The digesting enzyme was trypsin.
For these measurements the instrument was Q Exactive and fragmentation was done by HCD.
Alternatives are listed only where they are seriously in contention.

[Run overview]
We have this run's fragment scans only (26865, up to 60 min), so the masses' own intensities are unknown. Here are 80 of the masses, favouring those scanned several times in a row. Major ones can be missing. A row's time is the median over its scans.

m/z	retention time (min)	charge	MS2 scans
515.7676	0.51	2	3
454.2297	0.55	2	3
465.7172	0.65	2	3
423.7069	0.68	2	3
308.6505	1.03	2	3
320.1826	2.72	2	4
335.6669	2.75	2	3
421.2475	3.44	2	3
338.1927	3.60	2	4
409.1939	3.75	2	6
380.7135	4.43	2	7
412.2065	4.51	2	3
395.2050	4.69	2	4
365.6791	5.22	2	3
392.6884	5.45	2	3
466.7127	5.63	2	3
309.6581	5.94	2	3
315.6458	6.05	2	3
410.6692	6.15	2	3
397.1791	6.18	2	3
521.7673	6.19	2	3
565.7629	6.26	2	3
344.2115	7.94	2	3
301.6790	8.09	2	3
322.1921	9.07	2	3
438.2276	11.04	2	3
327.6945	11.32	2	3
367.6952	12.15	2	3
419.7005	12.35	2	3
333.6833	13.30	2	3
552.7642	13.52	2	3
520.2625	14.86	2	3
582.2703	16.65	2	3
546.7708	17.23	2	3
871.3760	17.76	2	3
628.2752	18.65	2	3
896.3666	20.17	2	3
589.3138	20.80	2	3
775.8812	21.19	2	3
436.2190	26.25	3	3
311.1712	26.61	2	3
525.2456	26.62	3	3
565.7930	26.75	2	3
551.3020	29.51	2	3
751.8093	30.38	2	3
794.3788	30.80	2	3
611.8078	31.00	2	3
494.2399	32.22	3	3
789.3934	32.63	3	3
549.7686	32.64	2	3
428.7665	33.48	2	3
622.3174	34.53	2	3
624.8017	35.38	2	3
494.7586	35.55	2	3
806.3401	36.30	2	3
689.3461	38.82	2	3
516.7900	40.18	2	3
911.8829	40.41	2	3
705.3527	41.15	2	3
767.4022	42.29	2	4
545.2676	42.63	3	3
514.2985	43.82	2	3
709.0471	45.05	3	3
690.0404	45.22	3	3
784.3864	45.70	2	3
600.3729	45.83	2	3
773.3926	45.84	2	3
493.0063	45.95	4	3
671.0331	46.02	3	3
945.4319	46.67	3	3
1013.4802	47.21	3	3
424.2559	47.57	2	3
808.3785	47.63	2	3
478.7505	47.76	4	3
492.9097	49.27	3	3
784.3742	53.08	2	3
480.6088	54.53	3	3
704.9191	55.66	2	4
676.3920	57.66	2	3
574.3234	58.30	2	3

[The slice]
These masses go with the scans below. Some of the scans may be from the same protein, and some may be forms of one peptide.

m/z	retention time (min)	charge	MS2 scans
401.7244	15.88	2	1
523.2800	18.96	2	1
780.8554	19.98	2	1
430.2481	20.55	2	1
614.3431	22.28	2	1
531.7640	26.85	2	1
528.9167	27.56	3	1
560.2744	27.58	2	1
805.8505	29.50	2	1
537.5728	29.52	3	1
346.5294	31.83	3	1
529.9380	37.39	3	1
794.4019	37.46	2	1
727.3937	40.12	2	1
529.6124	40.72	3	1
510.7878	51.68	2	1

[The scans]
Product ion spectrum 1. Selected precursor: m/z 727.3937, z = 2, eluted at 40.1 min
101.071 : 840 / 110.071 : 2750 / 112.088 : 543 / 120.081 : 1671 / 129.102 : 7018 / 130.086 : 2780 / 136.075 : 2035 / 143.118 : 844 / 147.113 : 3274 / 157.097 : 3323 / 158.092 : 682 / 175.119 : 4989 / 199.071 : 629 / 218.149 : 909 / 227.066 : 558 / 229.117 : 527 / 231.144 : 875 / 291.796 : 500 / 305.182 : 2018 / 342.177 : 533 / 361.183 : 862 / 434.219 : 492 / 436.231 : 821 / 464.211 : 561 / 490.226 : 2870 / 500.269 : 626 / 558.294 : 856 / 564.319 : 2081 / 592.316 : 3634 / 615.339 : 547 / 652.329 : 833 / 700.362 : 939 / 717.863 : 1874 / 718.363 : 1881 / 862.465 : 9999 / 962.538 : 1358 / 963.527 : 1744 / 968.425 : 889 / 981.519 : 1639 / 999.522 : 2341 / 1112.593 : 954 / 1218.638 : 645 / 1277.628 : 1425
Matched peaks: y1 +K (147.113); y2 +A (218.149); y3 +S (305.182); y4 +E (434.219); y6 +FA (652.329); y8 +PI (862.465); y9 +H (999.522); y9++ (500.269); y10 +I (1112.593); b2 +GV (157.097); b4 +GQ (342.177); b6 +IH (592.316); y1-NH3 (130.086); y9-H2O (981.519); b12-H2O (1218.638); a2 (129.102); GQIH internal (436.231); PIFAE internal (558.294); imm. Q (101.071); imm. H (110.071); imm. F (120.081)
Shortlist: {"GVGQIHPIFAESAK": "99%"}

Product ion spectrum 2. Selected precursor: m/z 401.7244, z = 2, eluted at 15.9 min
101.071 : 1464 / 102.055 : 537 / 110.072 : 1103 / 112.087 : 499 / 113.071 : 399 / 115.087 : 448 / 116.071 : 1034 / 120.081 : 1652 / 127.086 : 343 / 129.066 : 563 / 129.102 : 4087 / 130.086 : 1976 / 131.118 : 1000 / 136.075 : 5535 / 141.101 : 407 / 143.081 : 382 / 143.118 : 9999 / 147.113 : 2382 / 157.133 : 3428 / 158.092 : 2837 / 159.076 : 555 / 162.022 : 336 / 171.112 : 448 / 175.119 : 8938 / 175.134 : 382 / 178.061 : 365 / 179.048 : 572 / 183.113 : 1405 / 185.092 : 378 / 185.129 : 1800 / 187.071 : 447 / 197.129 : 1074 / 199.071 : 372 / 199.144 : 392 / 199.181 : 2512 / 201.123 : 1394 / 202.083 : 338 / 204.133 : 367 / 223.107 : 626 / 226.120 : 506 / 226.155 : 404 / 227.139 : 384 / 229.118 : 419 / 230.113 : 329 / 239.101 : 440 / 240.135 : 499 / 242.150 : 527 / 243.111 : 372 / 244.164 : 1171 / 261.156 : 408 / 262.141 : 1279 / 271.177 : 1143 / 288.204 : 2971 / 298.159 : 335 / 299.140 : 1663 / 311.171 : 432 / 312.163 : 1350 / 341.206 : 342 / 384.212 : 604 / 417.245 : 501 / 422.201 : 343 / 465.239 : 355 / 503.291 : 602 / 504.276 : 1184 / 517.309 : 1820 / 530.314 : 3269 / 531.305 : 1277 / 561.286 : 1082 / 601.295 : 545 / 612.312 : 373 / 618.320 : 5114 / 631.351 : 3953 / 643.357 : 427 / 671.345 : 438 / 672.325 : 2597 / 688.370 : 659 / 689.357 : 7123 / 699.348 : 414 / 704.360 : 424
Matched peaks: y1 +R (175.119); y2 +L (288.204); y3 +E (417.245); y4 +S (504.276); y5 +N (618.320); y6 +A (689.357); b2 +IA (185.129); y1-NH3 (158.092); y5-NH3 (601.295); y6-H2O (671.345); y6-NH3 (672.325); a2 (157.133); a3 (271.177); imm. E (102.055); imm. R-NH3 (112.087)
Shortlist: {"IANSELR": "99%"}

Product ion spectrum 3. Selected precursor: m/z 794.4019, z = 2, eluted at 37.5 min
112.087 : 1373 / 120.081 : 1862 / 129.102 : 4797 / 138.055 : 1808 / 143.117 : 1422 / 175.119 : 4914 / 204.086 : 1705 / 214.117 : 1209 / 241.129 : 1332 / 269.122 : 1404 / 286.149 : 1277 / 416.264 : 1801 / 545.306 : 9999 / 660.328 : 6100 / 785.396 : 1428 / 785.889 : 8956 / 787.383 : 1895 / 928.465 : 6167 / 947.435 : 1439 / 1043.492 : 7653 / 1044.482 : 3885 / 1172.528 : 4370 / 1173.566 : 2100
Matched peaks: y1 +R (175.119); y3 +LQ (416.264); y4 +E (545.306); y5 +D (660.328); y8 +TAD (947.435); b2 +RE (286.149); b8 (928.465); b9 +D (1043.492); b10 +E (1172.528); b2-NH3 (269.122); parent-H2O++ (785.396); parent-NH3++ (785.889); imm. R-NH3 (112.087)
Shortlist: {"REELLTADDELQR": "99%"}

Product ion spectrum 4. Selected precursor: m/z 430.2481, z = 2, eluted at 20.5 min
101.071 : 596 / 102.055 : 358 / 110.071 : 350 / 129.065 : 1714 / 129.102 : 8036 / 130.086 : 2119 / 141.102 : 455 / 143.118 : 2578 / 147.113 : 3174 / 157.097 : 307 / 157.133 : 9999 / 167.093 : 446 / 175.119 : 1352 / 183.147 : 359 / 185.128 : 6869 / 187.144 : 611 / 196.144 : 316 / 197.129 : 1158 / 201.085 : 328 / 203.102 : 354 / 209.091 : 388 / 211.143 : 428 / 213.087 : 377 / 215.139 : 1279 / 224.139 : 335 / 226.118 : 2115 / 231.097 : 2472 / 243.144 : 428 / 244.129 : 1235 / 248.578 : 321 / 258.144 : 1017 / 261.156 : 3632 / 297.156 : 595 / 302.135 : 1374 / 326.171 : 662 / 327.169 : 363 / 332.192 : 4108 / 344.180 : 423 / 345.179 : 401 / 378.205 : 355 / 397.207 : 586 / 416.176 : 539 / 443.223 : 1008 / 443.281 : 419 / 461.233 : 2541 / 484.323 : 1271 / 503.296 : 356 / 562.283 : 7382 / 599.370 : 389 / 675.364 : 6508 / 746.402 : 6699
Matched peaks: y1 +K (147.113); y2 +N (261.156); y3 +A (332.192); y4 +E (461.233); y5 +T (562.283); y6 +I (675.364); y7 +A (746.402); b2 +IA (185.128); y1-H2O (129.102); y1-NH3 (130.086); y2-H2O (243.144); y2-NH3 (244.129); y4-H2O (443.223); a2 (157.133); IT-CO internal (187.144); IT-H2O internal (197.129); EA internal (201.085); TE-CO internal (203.102); TE-H2O internal (213.087); IT internal (215.139); TE internal (231.097); TEA internal (302.135); ITE-H2O internal (326.171); ITE internal (344.180); TEAN internal (416.176); imm. E (102.055)
Shortlist: {"IAITEANK": "99%"}

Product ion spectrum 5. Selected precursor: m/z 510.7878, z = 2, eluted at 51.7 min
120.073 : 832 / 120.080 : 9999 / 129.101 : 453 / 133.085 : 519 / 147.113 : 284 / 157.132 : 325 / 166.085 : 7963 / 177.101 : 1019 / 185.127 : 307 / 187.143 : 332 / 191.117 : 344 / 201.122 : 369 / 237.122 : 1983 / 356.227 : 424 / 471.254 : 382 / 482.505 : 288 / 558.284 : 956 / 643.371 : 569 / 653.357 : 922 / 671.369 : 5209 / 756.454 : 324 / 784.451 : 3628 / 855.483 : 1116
Matched peaks: y1 +F (166.085); y2 +A (237.122); b4 (356.227); b5 +D (471.254); b6 +S (558.284); b7 +L (671.369); b8 +L (784.451); b9 +A (855.483); b7-H2O (653.357); a7 (643.371); a8 (756.454); LA-CO internal (157.132); LA internal (185.127); SL internal (201.122); imm. F (120.080)
Shortlist: {"KGAVDSLLAF": "99%"}

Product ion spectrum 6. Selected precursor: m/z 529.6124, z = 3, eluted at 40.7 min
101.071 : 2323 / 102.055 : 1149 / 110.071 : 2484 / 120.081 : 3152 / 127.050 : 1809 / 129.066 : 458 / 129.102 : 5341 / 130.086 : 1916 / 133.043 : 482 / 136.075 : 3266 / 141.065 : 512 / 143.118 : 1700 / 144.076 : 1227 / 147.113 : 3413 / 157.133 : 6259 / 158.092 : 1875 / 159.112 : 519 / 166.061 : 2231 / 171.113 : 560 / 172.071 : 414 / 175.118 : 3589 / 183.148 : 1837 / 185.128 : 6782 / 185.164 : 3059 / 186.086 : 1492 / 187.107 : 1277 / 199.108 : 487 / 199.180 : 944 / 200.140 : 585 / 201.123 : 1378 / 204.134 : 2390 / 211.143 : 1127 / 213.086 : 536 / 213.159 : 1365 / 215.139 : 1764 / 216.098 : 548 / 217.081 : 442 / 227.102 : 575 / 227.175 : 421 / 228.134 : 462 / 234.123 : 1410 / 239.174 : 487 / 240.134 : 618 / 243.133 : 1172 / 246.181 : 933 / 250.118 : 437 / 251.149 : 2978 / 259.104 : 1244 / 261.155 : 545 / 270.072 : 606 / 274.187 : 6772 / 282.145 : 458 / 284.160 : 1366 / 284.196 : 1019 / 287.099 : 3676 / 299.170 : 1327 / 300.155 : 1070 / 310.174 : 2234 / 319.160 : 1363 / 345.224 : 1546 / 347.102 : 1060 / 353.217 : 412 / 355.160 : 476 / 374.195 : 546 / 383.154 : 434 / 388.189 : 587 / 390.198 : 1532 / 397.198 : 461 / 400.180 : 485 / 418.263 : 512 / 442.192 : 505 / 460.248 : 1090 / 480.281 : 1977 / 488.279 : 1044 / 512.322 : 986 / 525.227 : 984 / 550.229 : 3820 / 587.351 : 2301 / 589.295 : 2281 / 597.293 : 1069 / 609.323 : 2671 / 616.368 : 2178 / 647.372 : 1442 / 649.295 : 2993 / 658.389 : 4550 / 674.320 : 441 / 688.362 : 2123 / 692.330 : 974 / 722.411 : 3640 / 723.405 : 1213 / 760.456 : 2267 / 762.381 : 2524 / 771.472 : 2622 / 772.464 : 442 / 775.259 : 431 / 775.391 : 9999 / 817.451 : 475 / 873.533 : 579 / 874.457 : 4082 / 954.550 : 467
Matched peaks: y1 +K (147.113); y2 +G (204.134); y3 +D (319.160); y4 +A (390.198); y5 +C[Carbamidomethyl] (550.229); y6 +V (649.295); y7 +L (762.381); b2 +IA (185.128); y1-H2O (129.102); y1-NH3 (130.086); y2-NH3 (187.107); b7-H2O (597.293); a2 (157.133); GGT internal (216.098); C[Carbamidomethyl]AD internal (347.102); imm. Q (101.071); imm. C(cam) (133.043)
Shortlist: {"IAQSGGTPLLVC[Carbamidomethyl]ADGK": "99%"}

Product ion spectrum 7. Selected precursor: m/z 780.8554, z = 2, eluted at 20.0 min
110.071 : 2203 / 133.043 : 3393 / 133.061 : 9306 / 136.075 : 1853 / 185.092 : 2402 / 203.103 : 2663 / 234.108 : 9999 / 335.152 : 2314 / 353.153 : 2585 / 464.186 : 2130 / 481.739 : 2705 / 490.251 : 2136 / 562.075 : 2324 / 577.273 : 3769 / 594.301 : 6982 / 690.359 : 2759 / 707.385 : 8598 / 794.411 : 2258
Matched peaks: y1 +N (133.061); y2 +T (234.108); y3 +T (335.152); b3 +QSH (353.153); b5 +QI (594.301); b6 +I (707.385); b7 +S (794.411); b9++ +NA (490.251); b4-NH3 (464.186); b5-NH3 (577.273); b6-NH3 (690.359); b9-NH3++ (481.739); TT-H2O internal (185.092); TT internal (203.103); imm. H (110.071); imm. C(cam) (133.043)
Shortlist: {"QSHQIISNASC[Carbamidomethyl]TTN": "99%"}

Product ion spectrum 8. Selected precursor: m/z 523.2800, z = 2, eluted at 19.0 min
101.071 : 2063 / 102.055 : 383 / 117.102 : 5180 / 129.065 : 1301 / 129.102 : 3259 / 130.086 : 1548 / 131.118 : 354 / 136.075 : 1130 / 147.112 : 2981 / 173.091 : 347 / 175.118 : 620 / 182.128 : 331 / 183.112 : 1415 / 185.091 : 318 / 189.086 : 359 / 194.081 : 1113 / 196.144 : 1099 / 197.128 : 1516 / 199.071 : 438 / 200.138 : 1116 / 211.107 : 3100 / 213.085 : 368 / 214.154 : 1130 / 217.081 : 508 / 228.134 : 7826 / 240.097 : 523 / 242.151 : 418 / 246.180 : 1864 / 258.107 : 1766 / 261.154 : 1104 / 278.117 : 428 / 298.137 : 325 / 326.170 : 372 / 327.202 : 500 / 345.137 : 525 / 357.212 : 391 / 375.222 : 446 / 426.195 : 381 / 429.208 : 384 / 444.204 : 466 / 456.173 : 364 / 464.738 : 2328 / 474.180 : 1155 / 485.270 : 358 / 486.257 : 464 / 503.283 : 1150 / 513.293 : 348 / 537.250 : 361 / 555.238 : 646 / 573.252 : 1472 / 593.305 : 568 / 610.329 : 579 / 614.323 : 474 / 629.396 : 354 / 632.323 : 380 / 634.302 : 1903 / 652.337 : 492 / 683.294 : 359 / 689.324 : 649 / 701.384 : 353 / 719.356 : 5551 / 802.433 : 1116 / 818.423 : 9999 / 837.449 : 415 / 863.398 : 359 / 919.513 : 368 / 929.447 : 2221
Matched peaks: y1 +K (147.112); y2 +V (246.180); y3 +E (375.222); y4 +Q (503.283); y5 +E (632.323); y6 +S (719.356); y7 +V (818.423); b2 +VQ (228.134); b3 +V (327.202); y1-H2O (129.102); y1-NH3 (130.086); y3-H2O (357.212); y4-H2O (485.270); y4-NH3 (486.257); y8-NH3 (929.447); y8-H2O++ (464.738); b2-NH3 (211.107); a2 (200.138); SE-CO internal (189.086); SE-H2O internal (199.071); SE internal (217.081); EQ-H2O internal (240.097); EQ internal (258.107); SEQ internal (345.137); QVSE internal (444.204); SEQE internal (474.180); imm. Q (101.071); imm. E (102.055)
Shortlist: {"VQVSEQEVK": "99%"}

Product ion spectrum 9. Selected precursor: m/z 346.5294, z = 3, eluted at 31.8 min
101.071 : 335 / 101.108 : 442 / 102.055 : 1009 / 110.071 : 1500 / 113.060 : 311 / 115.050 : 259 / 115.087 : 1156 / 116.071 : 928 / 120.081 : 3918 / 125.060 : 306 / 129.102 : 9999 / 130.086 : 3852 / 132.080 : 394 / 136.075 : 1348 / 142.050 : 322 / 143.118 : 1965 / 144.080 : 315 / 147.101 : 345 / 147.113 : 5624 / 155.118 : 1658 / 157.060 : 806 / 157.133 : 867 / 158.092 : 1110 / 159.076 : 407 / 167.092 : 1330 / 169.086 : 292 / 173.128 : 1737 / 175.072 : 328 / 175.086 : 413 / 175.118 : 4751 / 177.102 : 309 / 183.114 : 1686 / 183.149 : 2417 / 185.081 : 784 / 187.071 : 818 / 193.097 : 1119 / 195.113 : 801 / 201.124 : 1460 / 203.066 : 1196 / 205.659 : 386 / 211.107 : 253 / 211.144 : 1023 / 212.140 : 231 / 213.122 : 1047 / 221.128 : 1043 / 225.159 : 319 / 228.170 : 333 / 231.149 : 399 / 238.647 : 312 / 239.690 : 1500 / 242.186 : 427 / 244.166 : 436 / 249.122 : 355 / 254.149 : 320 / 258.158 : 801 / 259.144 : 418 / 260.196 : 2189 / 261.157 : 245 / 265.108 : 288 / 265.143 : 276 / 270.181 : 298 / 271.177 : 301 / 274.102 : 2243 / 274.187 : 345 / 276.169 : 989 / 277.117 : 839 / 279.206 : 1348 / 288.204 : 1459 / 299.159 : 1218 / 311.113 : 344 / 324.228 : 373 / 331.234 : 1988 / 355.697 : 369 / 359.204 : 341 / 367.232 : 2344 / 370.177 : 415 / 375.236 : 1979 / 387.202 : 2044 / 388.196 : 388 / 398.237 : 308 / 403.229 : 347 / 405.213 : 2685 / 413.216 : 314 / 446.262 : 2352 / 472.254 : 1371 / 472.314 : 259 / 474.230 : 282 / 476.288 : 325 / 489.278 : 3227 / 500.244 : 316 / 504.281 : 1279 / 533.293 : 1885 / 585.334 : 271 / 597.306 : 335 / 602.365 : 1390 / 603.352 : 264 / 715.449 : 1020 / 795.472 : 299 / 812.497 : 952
Matched peaks: y1 +K (147.113); y2 +I (260.196); y3 +A (331.234); y4 +D (446.262); y5 +S (533.293); b2 +KF (276.169); b3 +E (405.213); b4 +V (504.281); y1-H2O (129.102); y1-NH3 (130.086); y2-H2O (242.186); b2-H2O (258.158); b2-NH3 (259.144); b3-H2O (387.202); a1 (101.108); a4 (476.288); SDA internal (274.102); imm. E (102.055); imm. F (120.081)
Shortlist: {"KFEVSDAIK isolated at M+1": "99%"}

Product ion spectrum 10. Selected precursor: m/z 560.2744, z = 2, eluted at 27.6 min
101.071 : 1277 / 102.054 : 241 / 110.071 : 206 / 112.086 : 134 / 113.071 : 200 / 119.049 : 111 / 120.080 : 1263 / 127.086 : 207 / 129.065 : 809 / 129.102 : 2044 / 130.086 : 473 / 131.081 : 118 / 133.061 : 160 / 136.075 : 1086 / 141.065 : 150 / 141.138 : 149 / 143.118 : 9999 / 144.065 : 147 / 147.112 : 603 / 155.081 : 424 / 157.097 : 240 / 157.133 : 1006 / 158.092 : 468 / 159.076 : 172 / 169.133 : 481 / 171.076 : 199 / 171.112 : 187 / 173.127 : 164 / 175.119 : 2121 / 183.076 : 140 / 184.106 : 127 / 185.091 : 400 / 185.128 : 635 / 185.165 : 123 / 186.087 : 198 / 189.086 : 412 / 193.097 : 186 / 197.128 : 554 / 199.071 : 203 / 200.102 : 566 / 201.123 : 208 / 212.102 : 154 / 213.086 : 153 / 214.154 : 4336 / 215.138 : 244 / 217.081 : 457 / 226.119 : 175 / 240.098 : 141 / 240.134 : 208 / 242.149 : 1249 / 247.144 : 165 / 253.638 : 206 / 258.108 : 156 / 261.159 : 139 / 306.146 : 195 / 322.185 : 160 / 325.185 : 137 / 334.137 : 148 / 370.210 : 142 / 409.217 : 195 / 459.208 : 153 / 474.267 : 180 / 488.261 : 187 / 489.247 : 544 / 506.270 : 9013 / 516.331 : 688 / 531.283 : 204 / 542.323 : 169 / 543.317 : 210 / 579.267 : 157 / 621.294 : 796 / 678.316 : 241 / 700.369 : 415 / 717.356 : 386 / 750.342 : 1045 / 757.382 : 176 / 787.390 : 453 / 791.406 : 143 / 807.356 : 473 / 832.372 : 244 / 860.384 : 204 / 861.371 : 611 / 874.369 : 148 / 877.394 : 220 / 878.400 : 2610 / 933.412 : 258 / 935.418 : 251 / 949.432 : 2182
Matched peaks: y1 +R (175.119); y2 +F (322.185); y3 +S (409.217); y4 +P (506.270); y4++ (253.638); y5 +D (621.294); y6 +E (750.342); y7 +Q (878.400); y8 +A (949.432); b1 +[Carbamidomethyl]-L (171.112); b2 +A (242.149); b3 +Q (370.210); y1-NH3 (158.092); y4-H2O (488.261); y4-NH3 (489.247); y7-H2O (860.384); y7-NH3 (861.371); a1 (143.118); a2 (214.154); PS-CO internal (157.097); PS internal (185.091); AQ internal (200.102); DP internal (213.086); QE-H2O internal (240.098); QE internal (258.108); imm. Q (101.071); imm. E (102.054); imm. R-NH3 (112.086); imm. F (120.080)
Shortlist: {"[Carbamidomethyl]-LAQEDPSFR": "90%"}

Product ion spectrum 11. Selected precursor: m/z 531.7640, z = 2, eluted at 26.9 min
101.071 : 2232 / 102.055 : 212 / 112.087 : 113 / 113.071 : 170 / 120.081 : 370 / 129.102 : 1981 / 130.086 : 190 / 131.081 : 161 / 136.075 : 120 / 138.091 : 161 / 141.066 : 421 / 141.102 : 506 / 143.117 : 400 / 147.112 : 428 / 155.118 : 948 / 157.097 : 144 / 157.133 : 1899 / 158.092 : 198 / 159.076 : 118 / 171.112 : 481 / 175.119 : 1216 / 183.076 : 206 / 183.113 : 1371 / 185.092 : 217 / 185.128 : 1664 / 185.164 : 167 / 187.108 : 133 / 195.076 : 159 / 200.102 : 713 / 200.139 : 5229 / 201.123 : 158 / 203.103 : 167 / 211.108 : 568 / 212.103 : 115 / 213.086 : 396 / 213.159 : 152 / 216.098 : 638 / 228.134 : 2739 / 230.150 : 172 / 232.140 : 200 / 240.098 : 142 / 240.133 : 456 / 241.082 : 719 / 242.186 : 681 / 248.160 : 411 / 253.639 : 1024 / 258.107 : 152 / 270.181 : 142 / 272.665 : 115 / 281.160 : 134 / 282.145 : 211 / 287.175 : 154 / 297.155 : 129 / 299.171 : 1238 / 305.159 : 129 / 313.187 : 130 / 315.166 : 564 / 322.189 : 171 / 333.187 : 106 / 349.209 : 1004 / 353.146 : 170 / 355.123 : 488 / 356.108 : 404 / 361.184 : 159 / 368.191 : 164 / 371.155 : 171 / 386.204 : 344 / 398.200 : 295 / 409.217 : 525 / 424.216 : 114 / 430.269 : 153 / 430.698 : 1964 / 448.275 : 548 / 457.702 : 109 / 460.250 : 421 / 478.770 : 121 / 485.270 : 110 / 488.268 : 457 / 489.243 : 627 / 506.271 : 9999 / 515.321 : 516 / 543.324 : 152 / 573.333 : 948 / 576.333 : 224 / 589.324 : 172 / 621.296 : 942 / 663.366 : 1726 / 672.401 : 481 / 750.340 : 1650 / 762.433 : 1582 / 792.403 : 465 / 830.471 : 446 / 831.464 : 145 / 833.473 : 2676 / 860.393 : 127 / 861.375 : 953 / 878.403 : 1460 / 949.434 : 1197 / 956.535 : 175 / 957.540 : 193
Against scan 10, this peptide measures about 57.02 Da lighter. The peaks in common include that scan's y2, y3, y4, y4++, y5, y6, y7 and y8. Shifted by that mass: that scan's b2 to 185.128, b3 to 313.187.
Matched peaks: y1 +R (175.119); y2 +F (322.189); y3 +S (409.217); y4 +P (506.271); y4++ (253.639); y5 +D (621.296); y6 +E (750.340); y7 +Q (878.403); y8 +A (949.434); b2 +LA (185.128); b3 +Q (313.187); y1-NH3 (158.092); y2-NH3 (305.159); y4-H2O (488.268); y4-NH3 (489.243); y7-H2O (860.393); y7-NH3 (861.375); y7-H2O++ (430.698); b4-H2O (424.216); a2 (157.133); imm. Q (101.071); imm. E (102.055); imm. R-NH3 (112.087); imm. F (120.081)
Shortlist: {"LAQEDPSFR": "99%"}
Probable co-eluting peptide: NLAVSQVTTK (2+, m/z 530.80): y1 (147.112); b2 (228.134); y2 (248.160); b3 (299.171); y3 (349.209); y4 (448.275); b5 (485.270); y5 (576.333); y6 (663.366); y7 (762.433); y8 (833.473)

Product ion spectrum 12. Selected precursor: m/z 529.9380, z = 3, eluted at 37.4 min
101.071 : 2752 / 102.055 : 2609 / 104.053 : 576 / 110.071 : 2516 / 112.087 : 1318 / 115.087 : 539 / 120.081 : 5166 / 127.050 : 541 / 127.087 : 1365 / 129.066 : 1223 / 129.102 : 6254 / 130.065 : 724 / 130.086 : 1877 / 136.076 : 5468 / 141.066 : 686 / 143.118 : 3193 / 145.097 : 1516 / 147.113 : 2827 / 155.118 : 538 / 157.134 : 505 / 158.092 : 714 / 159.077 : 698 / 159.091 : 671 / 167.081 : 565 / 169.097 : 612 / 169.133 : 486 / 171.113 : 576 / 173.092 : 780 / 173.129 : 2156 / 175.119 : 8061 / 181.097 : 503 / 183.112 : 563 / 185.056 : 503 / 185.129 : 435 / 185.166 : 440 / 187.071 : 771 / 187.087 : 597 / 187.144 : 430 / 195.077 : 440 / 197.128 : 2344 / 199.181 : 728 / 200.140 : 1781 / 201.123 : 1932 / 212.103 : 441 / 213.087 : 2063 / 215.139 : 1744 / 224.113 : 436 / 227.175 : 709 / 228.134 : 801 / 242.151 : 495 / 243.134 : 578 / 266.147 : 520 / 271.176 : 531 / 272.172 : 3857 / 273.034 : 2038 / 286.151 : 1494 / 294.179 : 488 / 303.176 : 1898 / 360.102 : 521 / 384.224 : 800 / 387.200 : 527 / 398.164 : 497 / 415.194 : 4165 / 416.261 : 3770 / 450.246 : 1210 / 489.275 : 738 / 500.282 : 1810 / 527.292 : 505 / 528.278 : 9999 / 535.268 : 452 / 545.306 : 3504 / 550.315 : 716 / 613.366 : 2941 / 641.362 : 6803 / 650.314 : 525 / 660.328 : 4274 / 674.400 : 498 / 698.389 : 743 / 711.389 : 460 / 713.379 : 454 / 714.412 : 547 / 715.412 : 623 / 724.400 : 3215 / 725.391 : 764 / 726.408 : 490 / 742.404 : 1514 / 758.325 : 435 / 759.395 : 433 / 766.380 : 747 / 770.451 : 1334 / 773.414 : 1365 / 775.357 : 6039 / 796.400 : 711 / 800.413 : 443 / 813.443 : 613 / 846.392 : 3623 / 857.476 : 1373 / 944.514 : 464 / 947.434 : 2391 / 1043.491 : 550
The same neutral mass as scan 3, in a different charge state and at about the same time. The peaks in common include that scan's b2, b9, y1, y3, y4, y5 and y8.
Matched peaks: y1 +R (175.119); y2 +Q (303.176); y3 +L (416.261); y4 +E (545.306); y5 +D (660.328); y6 +D (775.357); y7 +A (846.392); y8 +T (947.434); b2 +RE (286.151); b3 +E (415.194); b4 +L (528.278); b5 +L (641.362); b6 +T (742.404); b7 +A (813.443); b9 +DD (1043.491); y1-NH3 (158.092); y4-H2O (527.292); y6-NH3 (758.325); b3-NH3 (398.164); b6-H2O (724.400); b6-NH3 (725.391); a3 (387.200); a4 (500.282); a5 (613.366); a6 (714.412); TA-CO internal (145.097); AD-CO internal (159.077); TA internal (173.092); AD internal (187.071); LT-CO internal (187.144); LT-H2O internal (197.128); LL-CO internal (199.181); LT internal (215.139); LL internal (227.175); LQ internal (242.151); EL internal (243.134); DDE internal (360.102); imm. Q (101.071); imm. E (102.055); imm. R-NH3 (112.087)
Shortlist: {"REELLTADDELQR": "99%"}

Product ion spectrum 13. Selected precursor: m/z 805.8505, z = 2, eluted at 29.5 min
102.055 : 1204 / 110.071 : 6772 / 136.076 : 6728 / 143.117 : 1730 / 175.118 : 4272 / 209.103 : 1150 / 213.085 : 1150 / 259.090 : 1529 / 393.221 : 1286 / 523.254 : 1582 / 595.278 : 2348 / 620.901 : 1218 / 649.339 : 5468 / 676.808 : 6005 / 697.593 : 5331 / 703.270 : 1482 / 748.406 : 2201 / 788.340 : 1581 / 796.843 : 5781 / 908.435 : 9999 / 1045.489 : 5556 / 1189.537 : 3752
Matched peaks: y1 +R (175.118); y3 +FA (393.221); y5 +QQ (649.339); y6 +V (748.406); y7 +C[Carbamidomethyl] (908.435); y8 +H (1045.489); y8++ (523.254); y10 +GS (1189.537); y10++ (595.278); y11++ +Y (676.808); b2 +EE (259.090); b6 (703.270); a1 (102.055); parent-H2O++ (796.843); imm. H (110.071); imm. Y (136.076)
Shortlist: {"EEYGSHC[Carbamidomethyl]VQQFAR": "99%"}

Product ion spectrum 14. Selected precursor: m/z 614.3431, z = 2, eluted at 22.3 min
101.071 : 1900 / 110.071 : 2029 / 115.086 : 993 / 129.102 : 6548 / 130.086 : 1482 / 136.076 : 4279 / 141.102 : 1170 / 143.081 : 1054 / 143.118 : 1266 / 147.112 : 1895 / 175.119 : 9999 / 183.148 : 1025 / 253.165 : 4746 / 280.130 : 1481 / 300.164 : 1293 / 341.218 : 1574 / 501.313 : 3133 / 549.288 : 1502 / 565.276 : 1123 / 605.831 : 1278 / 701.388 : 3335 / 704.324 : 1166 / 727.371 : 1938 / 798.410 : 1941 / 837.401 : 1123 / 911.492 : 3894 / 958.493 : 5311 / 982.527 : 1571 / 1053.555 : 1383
Matched peaks: y1 +R (175.119); y5 (501.313); y7 +AE (701.388); y9 +QE (958.493); b6 (727.371); b7 +A (798.410); b8 +L (911.492); b9 +A (982.527); y3-NH3 (300.164); y10-NH3++ (549.288); b2-NH3 (253.165); parent-NH3++ (605.831); AA-CO internal (115.086); AA internal (143.081); imm. Q (101.071)
Shortlist: {"LRQEAEALAAR": "99%"}

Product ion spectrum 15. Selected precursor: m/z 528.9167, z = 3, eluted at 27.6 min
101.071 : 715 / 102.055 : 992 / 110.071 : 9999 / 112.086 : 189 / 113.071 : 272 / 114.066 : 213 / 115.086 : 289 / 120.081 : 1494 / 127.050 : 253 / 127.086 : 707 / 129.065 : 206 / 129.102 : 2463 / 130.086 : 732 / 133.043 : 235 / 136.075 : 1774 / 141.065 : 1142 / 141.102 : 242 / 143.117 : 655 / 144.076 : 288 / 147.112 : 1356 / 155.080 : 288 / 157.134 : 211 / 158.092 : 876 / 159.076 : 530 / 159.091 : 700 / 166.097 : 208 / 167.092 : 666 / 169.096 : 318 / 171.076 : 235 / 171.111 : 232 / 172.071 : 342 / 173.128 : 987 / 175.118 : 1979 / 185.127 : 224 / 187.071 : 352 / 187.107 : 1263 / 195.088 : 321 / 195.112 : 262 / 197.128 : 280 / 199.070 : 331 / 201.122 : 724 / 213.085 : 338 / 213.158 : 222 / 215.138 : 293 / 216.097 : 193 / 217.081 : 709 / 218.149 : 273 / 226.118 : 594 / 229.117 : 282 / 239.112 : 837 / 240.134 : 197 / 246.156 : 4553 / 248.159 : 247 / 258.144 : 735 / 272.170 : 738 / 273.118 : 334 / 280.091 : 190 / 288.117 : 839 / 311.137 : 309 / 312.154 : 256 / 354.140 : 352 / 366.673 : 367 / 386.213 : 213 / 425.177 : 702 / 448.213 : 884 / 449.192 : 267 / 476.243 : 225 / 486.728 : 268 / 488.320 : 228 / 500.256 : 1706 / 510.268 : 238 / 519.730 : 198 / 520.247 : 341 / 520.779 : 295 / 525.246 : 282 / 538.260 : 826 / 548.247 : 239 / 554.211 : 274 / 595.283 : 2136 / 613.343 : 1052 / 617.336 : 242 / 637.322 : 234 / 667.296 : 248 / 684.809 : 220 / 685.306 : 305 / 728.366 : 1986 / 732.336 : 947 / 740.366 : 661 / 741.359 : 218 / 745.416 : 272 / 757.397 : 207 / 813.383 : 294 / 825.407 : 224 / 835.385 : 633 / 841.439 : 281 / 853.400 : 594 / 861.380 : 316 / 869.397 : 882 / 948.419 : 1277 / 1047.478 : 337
Matched peaks: y1 +R (175.118); y2 +A (246.156); y4 +SD (448.213); y5 +F (595.283); y6 +H (732.336); y6++ (366.673); y7 +E (861.380); y8 +S (948.419); y9 +V (1047.478); b2 +HT (239.112); b3 +D (354.140); b4 +A (425.177); b5 +I (538.260); b6 +V (637.322); b8 +SE (853.400); y1-NH3 (158.092); y4-NH3++ (216.097); b5-H2O (520.247); b8-H2O (835.385); b9-H2O++ (486.728); a5 (510.268); a8 (825.407); AI-CO internal (157.134); DA-CO internal (159.076); VS-H2O internal (169.096); AI internal (185.127); DA internal (187.071); VS internal (187.107); TD-H2O internal (199.070); IV internal (213.158); TD internal (217.081); TDA internal (288.117); imm. E (102.055); imm. H (110.071); imm. R-NH3 (112.086); imm. F (120.081)
Shortlist: {"HTDAIVSEHFSDAR": "99%"}

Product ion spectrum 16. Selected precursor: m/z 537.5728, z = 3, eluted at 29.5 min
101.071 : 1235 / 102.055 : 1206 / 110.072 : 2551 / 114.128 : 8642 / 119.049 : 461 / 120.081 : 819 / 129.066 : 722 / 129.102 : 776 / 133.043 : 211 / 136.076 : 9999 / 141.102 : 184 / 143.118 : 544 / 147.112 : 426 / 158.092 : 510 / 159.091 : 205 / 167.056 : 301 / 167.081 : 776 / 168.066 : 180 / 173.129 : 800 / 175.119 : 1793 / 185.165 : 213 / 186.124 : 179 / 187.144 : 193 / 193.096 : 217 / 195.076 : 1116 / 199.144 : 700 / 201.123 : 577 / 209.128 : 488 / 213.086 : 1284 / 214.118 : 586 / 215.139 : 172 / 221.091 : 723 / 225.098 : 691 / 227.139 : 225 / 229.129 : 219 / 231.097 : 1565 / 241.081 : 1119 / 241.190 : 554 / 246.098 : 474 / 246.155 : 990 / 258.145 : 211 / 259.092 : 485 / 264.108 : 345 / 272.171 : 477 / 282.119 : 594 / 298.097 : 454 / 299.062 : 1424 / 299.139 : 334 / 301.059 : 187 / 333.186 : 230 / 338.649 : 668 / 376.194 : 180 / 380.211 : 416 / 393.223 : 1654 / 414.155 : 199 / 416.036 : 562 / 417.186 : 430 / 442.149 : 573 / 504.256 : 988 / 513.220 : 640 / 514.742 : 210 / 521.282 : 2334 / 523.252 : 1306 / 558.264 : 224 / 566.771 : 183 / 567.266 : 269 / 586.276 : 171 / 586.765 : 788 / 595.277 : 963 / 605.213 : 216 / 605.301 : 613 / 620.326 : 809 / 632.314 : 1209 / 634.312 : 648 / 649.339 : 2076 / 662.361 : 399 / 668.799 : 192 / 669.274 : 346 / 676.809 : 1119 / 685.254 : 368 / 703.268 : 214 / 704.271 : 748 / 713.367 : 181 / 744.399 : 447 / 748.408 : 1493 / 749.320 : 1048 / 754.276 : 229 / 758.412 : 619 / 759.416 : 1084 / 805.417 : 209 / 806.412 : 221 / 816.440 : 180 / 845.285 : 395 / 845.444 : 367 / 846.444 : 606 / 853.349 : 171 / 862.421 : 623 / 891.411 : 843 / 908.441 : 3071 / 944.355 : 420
Same neutral mass as scan 13, at another charge and at about the same time. Recurring here: that scan's y1, y3, y5, y6, y7, y8++, y10++ and y11++.
Matched peaks: y1 +R (175.119); y2 +A (246.155); y3 +F (393.223); y4 +Q (521.282); y5 +Q (649.339); y6 +V (748.408); y7 +C[Carbamidomethyl] (908.441); y8++ +H (523.252); y9++ +S (566.771); y10++ +G (595.277); y11++ +Y (676.809); b2 +EE (259.092); b6 (703.268); y1-NH3 (158.092); y2-NH3 (229.129); y3-NH3 (376.194); y4-NH3 (504.256); y5-NH3 (632.314); y7-NH3 (891.411); y8-NH3++ (514.742); y10-H2O++ (586.276); y10-NH3++ (586.765); b2-H2O (241.081); b6-H2O (685.254); b7-H2O (845.285); b8-H2O (944.355); a1 (102.055); a2 (231.097); YG-CO internal (193.096); YG internal (221.091); SH internal (225.098); GSH-H2O internal (264.108); GSH internal (282.119); HC[Carbamidomethyl] internal (298.097); GSHC[Carbamidomethyl] internal (442.149); imm. Q (101.071); imm. H (110.072); imm. F (120.081); imm. C(cam) (133.043); imm. Y (136.076)
Shortlist: {"EEYGSHC[Carbamidomethyl]VQQFAR": "99%"}
Probable co-eluting peptide: GGVIDSVDASR (2+, m/z 538.27): b3 (214.118); y3 (333.186); y6 (634.312); y8 (862.421)

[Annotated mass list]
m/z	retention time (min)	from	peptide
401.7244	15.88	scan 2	IANSELR
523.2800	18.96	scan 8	VQVSEQEVK
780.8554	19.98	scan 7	QSHQIISNASC[Carbamidomethyl]TTN
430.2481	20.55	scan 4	IAITEANK
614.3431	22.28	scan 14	LRQEAEALAAR
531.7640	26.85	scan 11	LAQEDPSFR
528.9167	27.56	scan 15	HTDAIVSEHFSDAR
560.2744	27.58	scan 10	[Carbamidomethyl]-LAQEDPSFR
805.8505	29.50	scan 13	EEYGSHC[Carbamidomethyl]VQQFAR
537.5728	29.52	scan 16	EEYGSHC[Carbamidomethyl]VQQFAR
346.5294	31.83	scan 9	KFEVSDAIK isolated at M+1
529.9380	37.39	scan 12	REELLTADDELQR
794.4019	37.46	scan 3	REELLTADDELQR
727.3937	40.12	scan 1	GVGQIHPIFAESAK
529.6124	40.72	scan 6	IAQSGGTPLLVC[Carbamidomethyl]ADGK
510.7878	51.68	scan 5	KGAVDSLLAF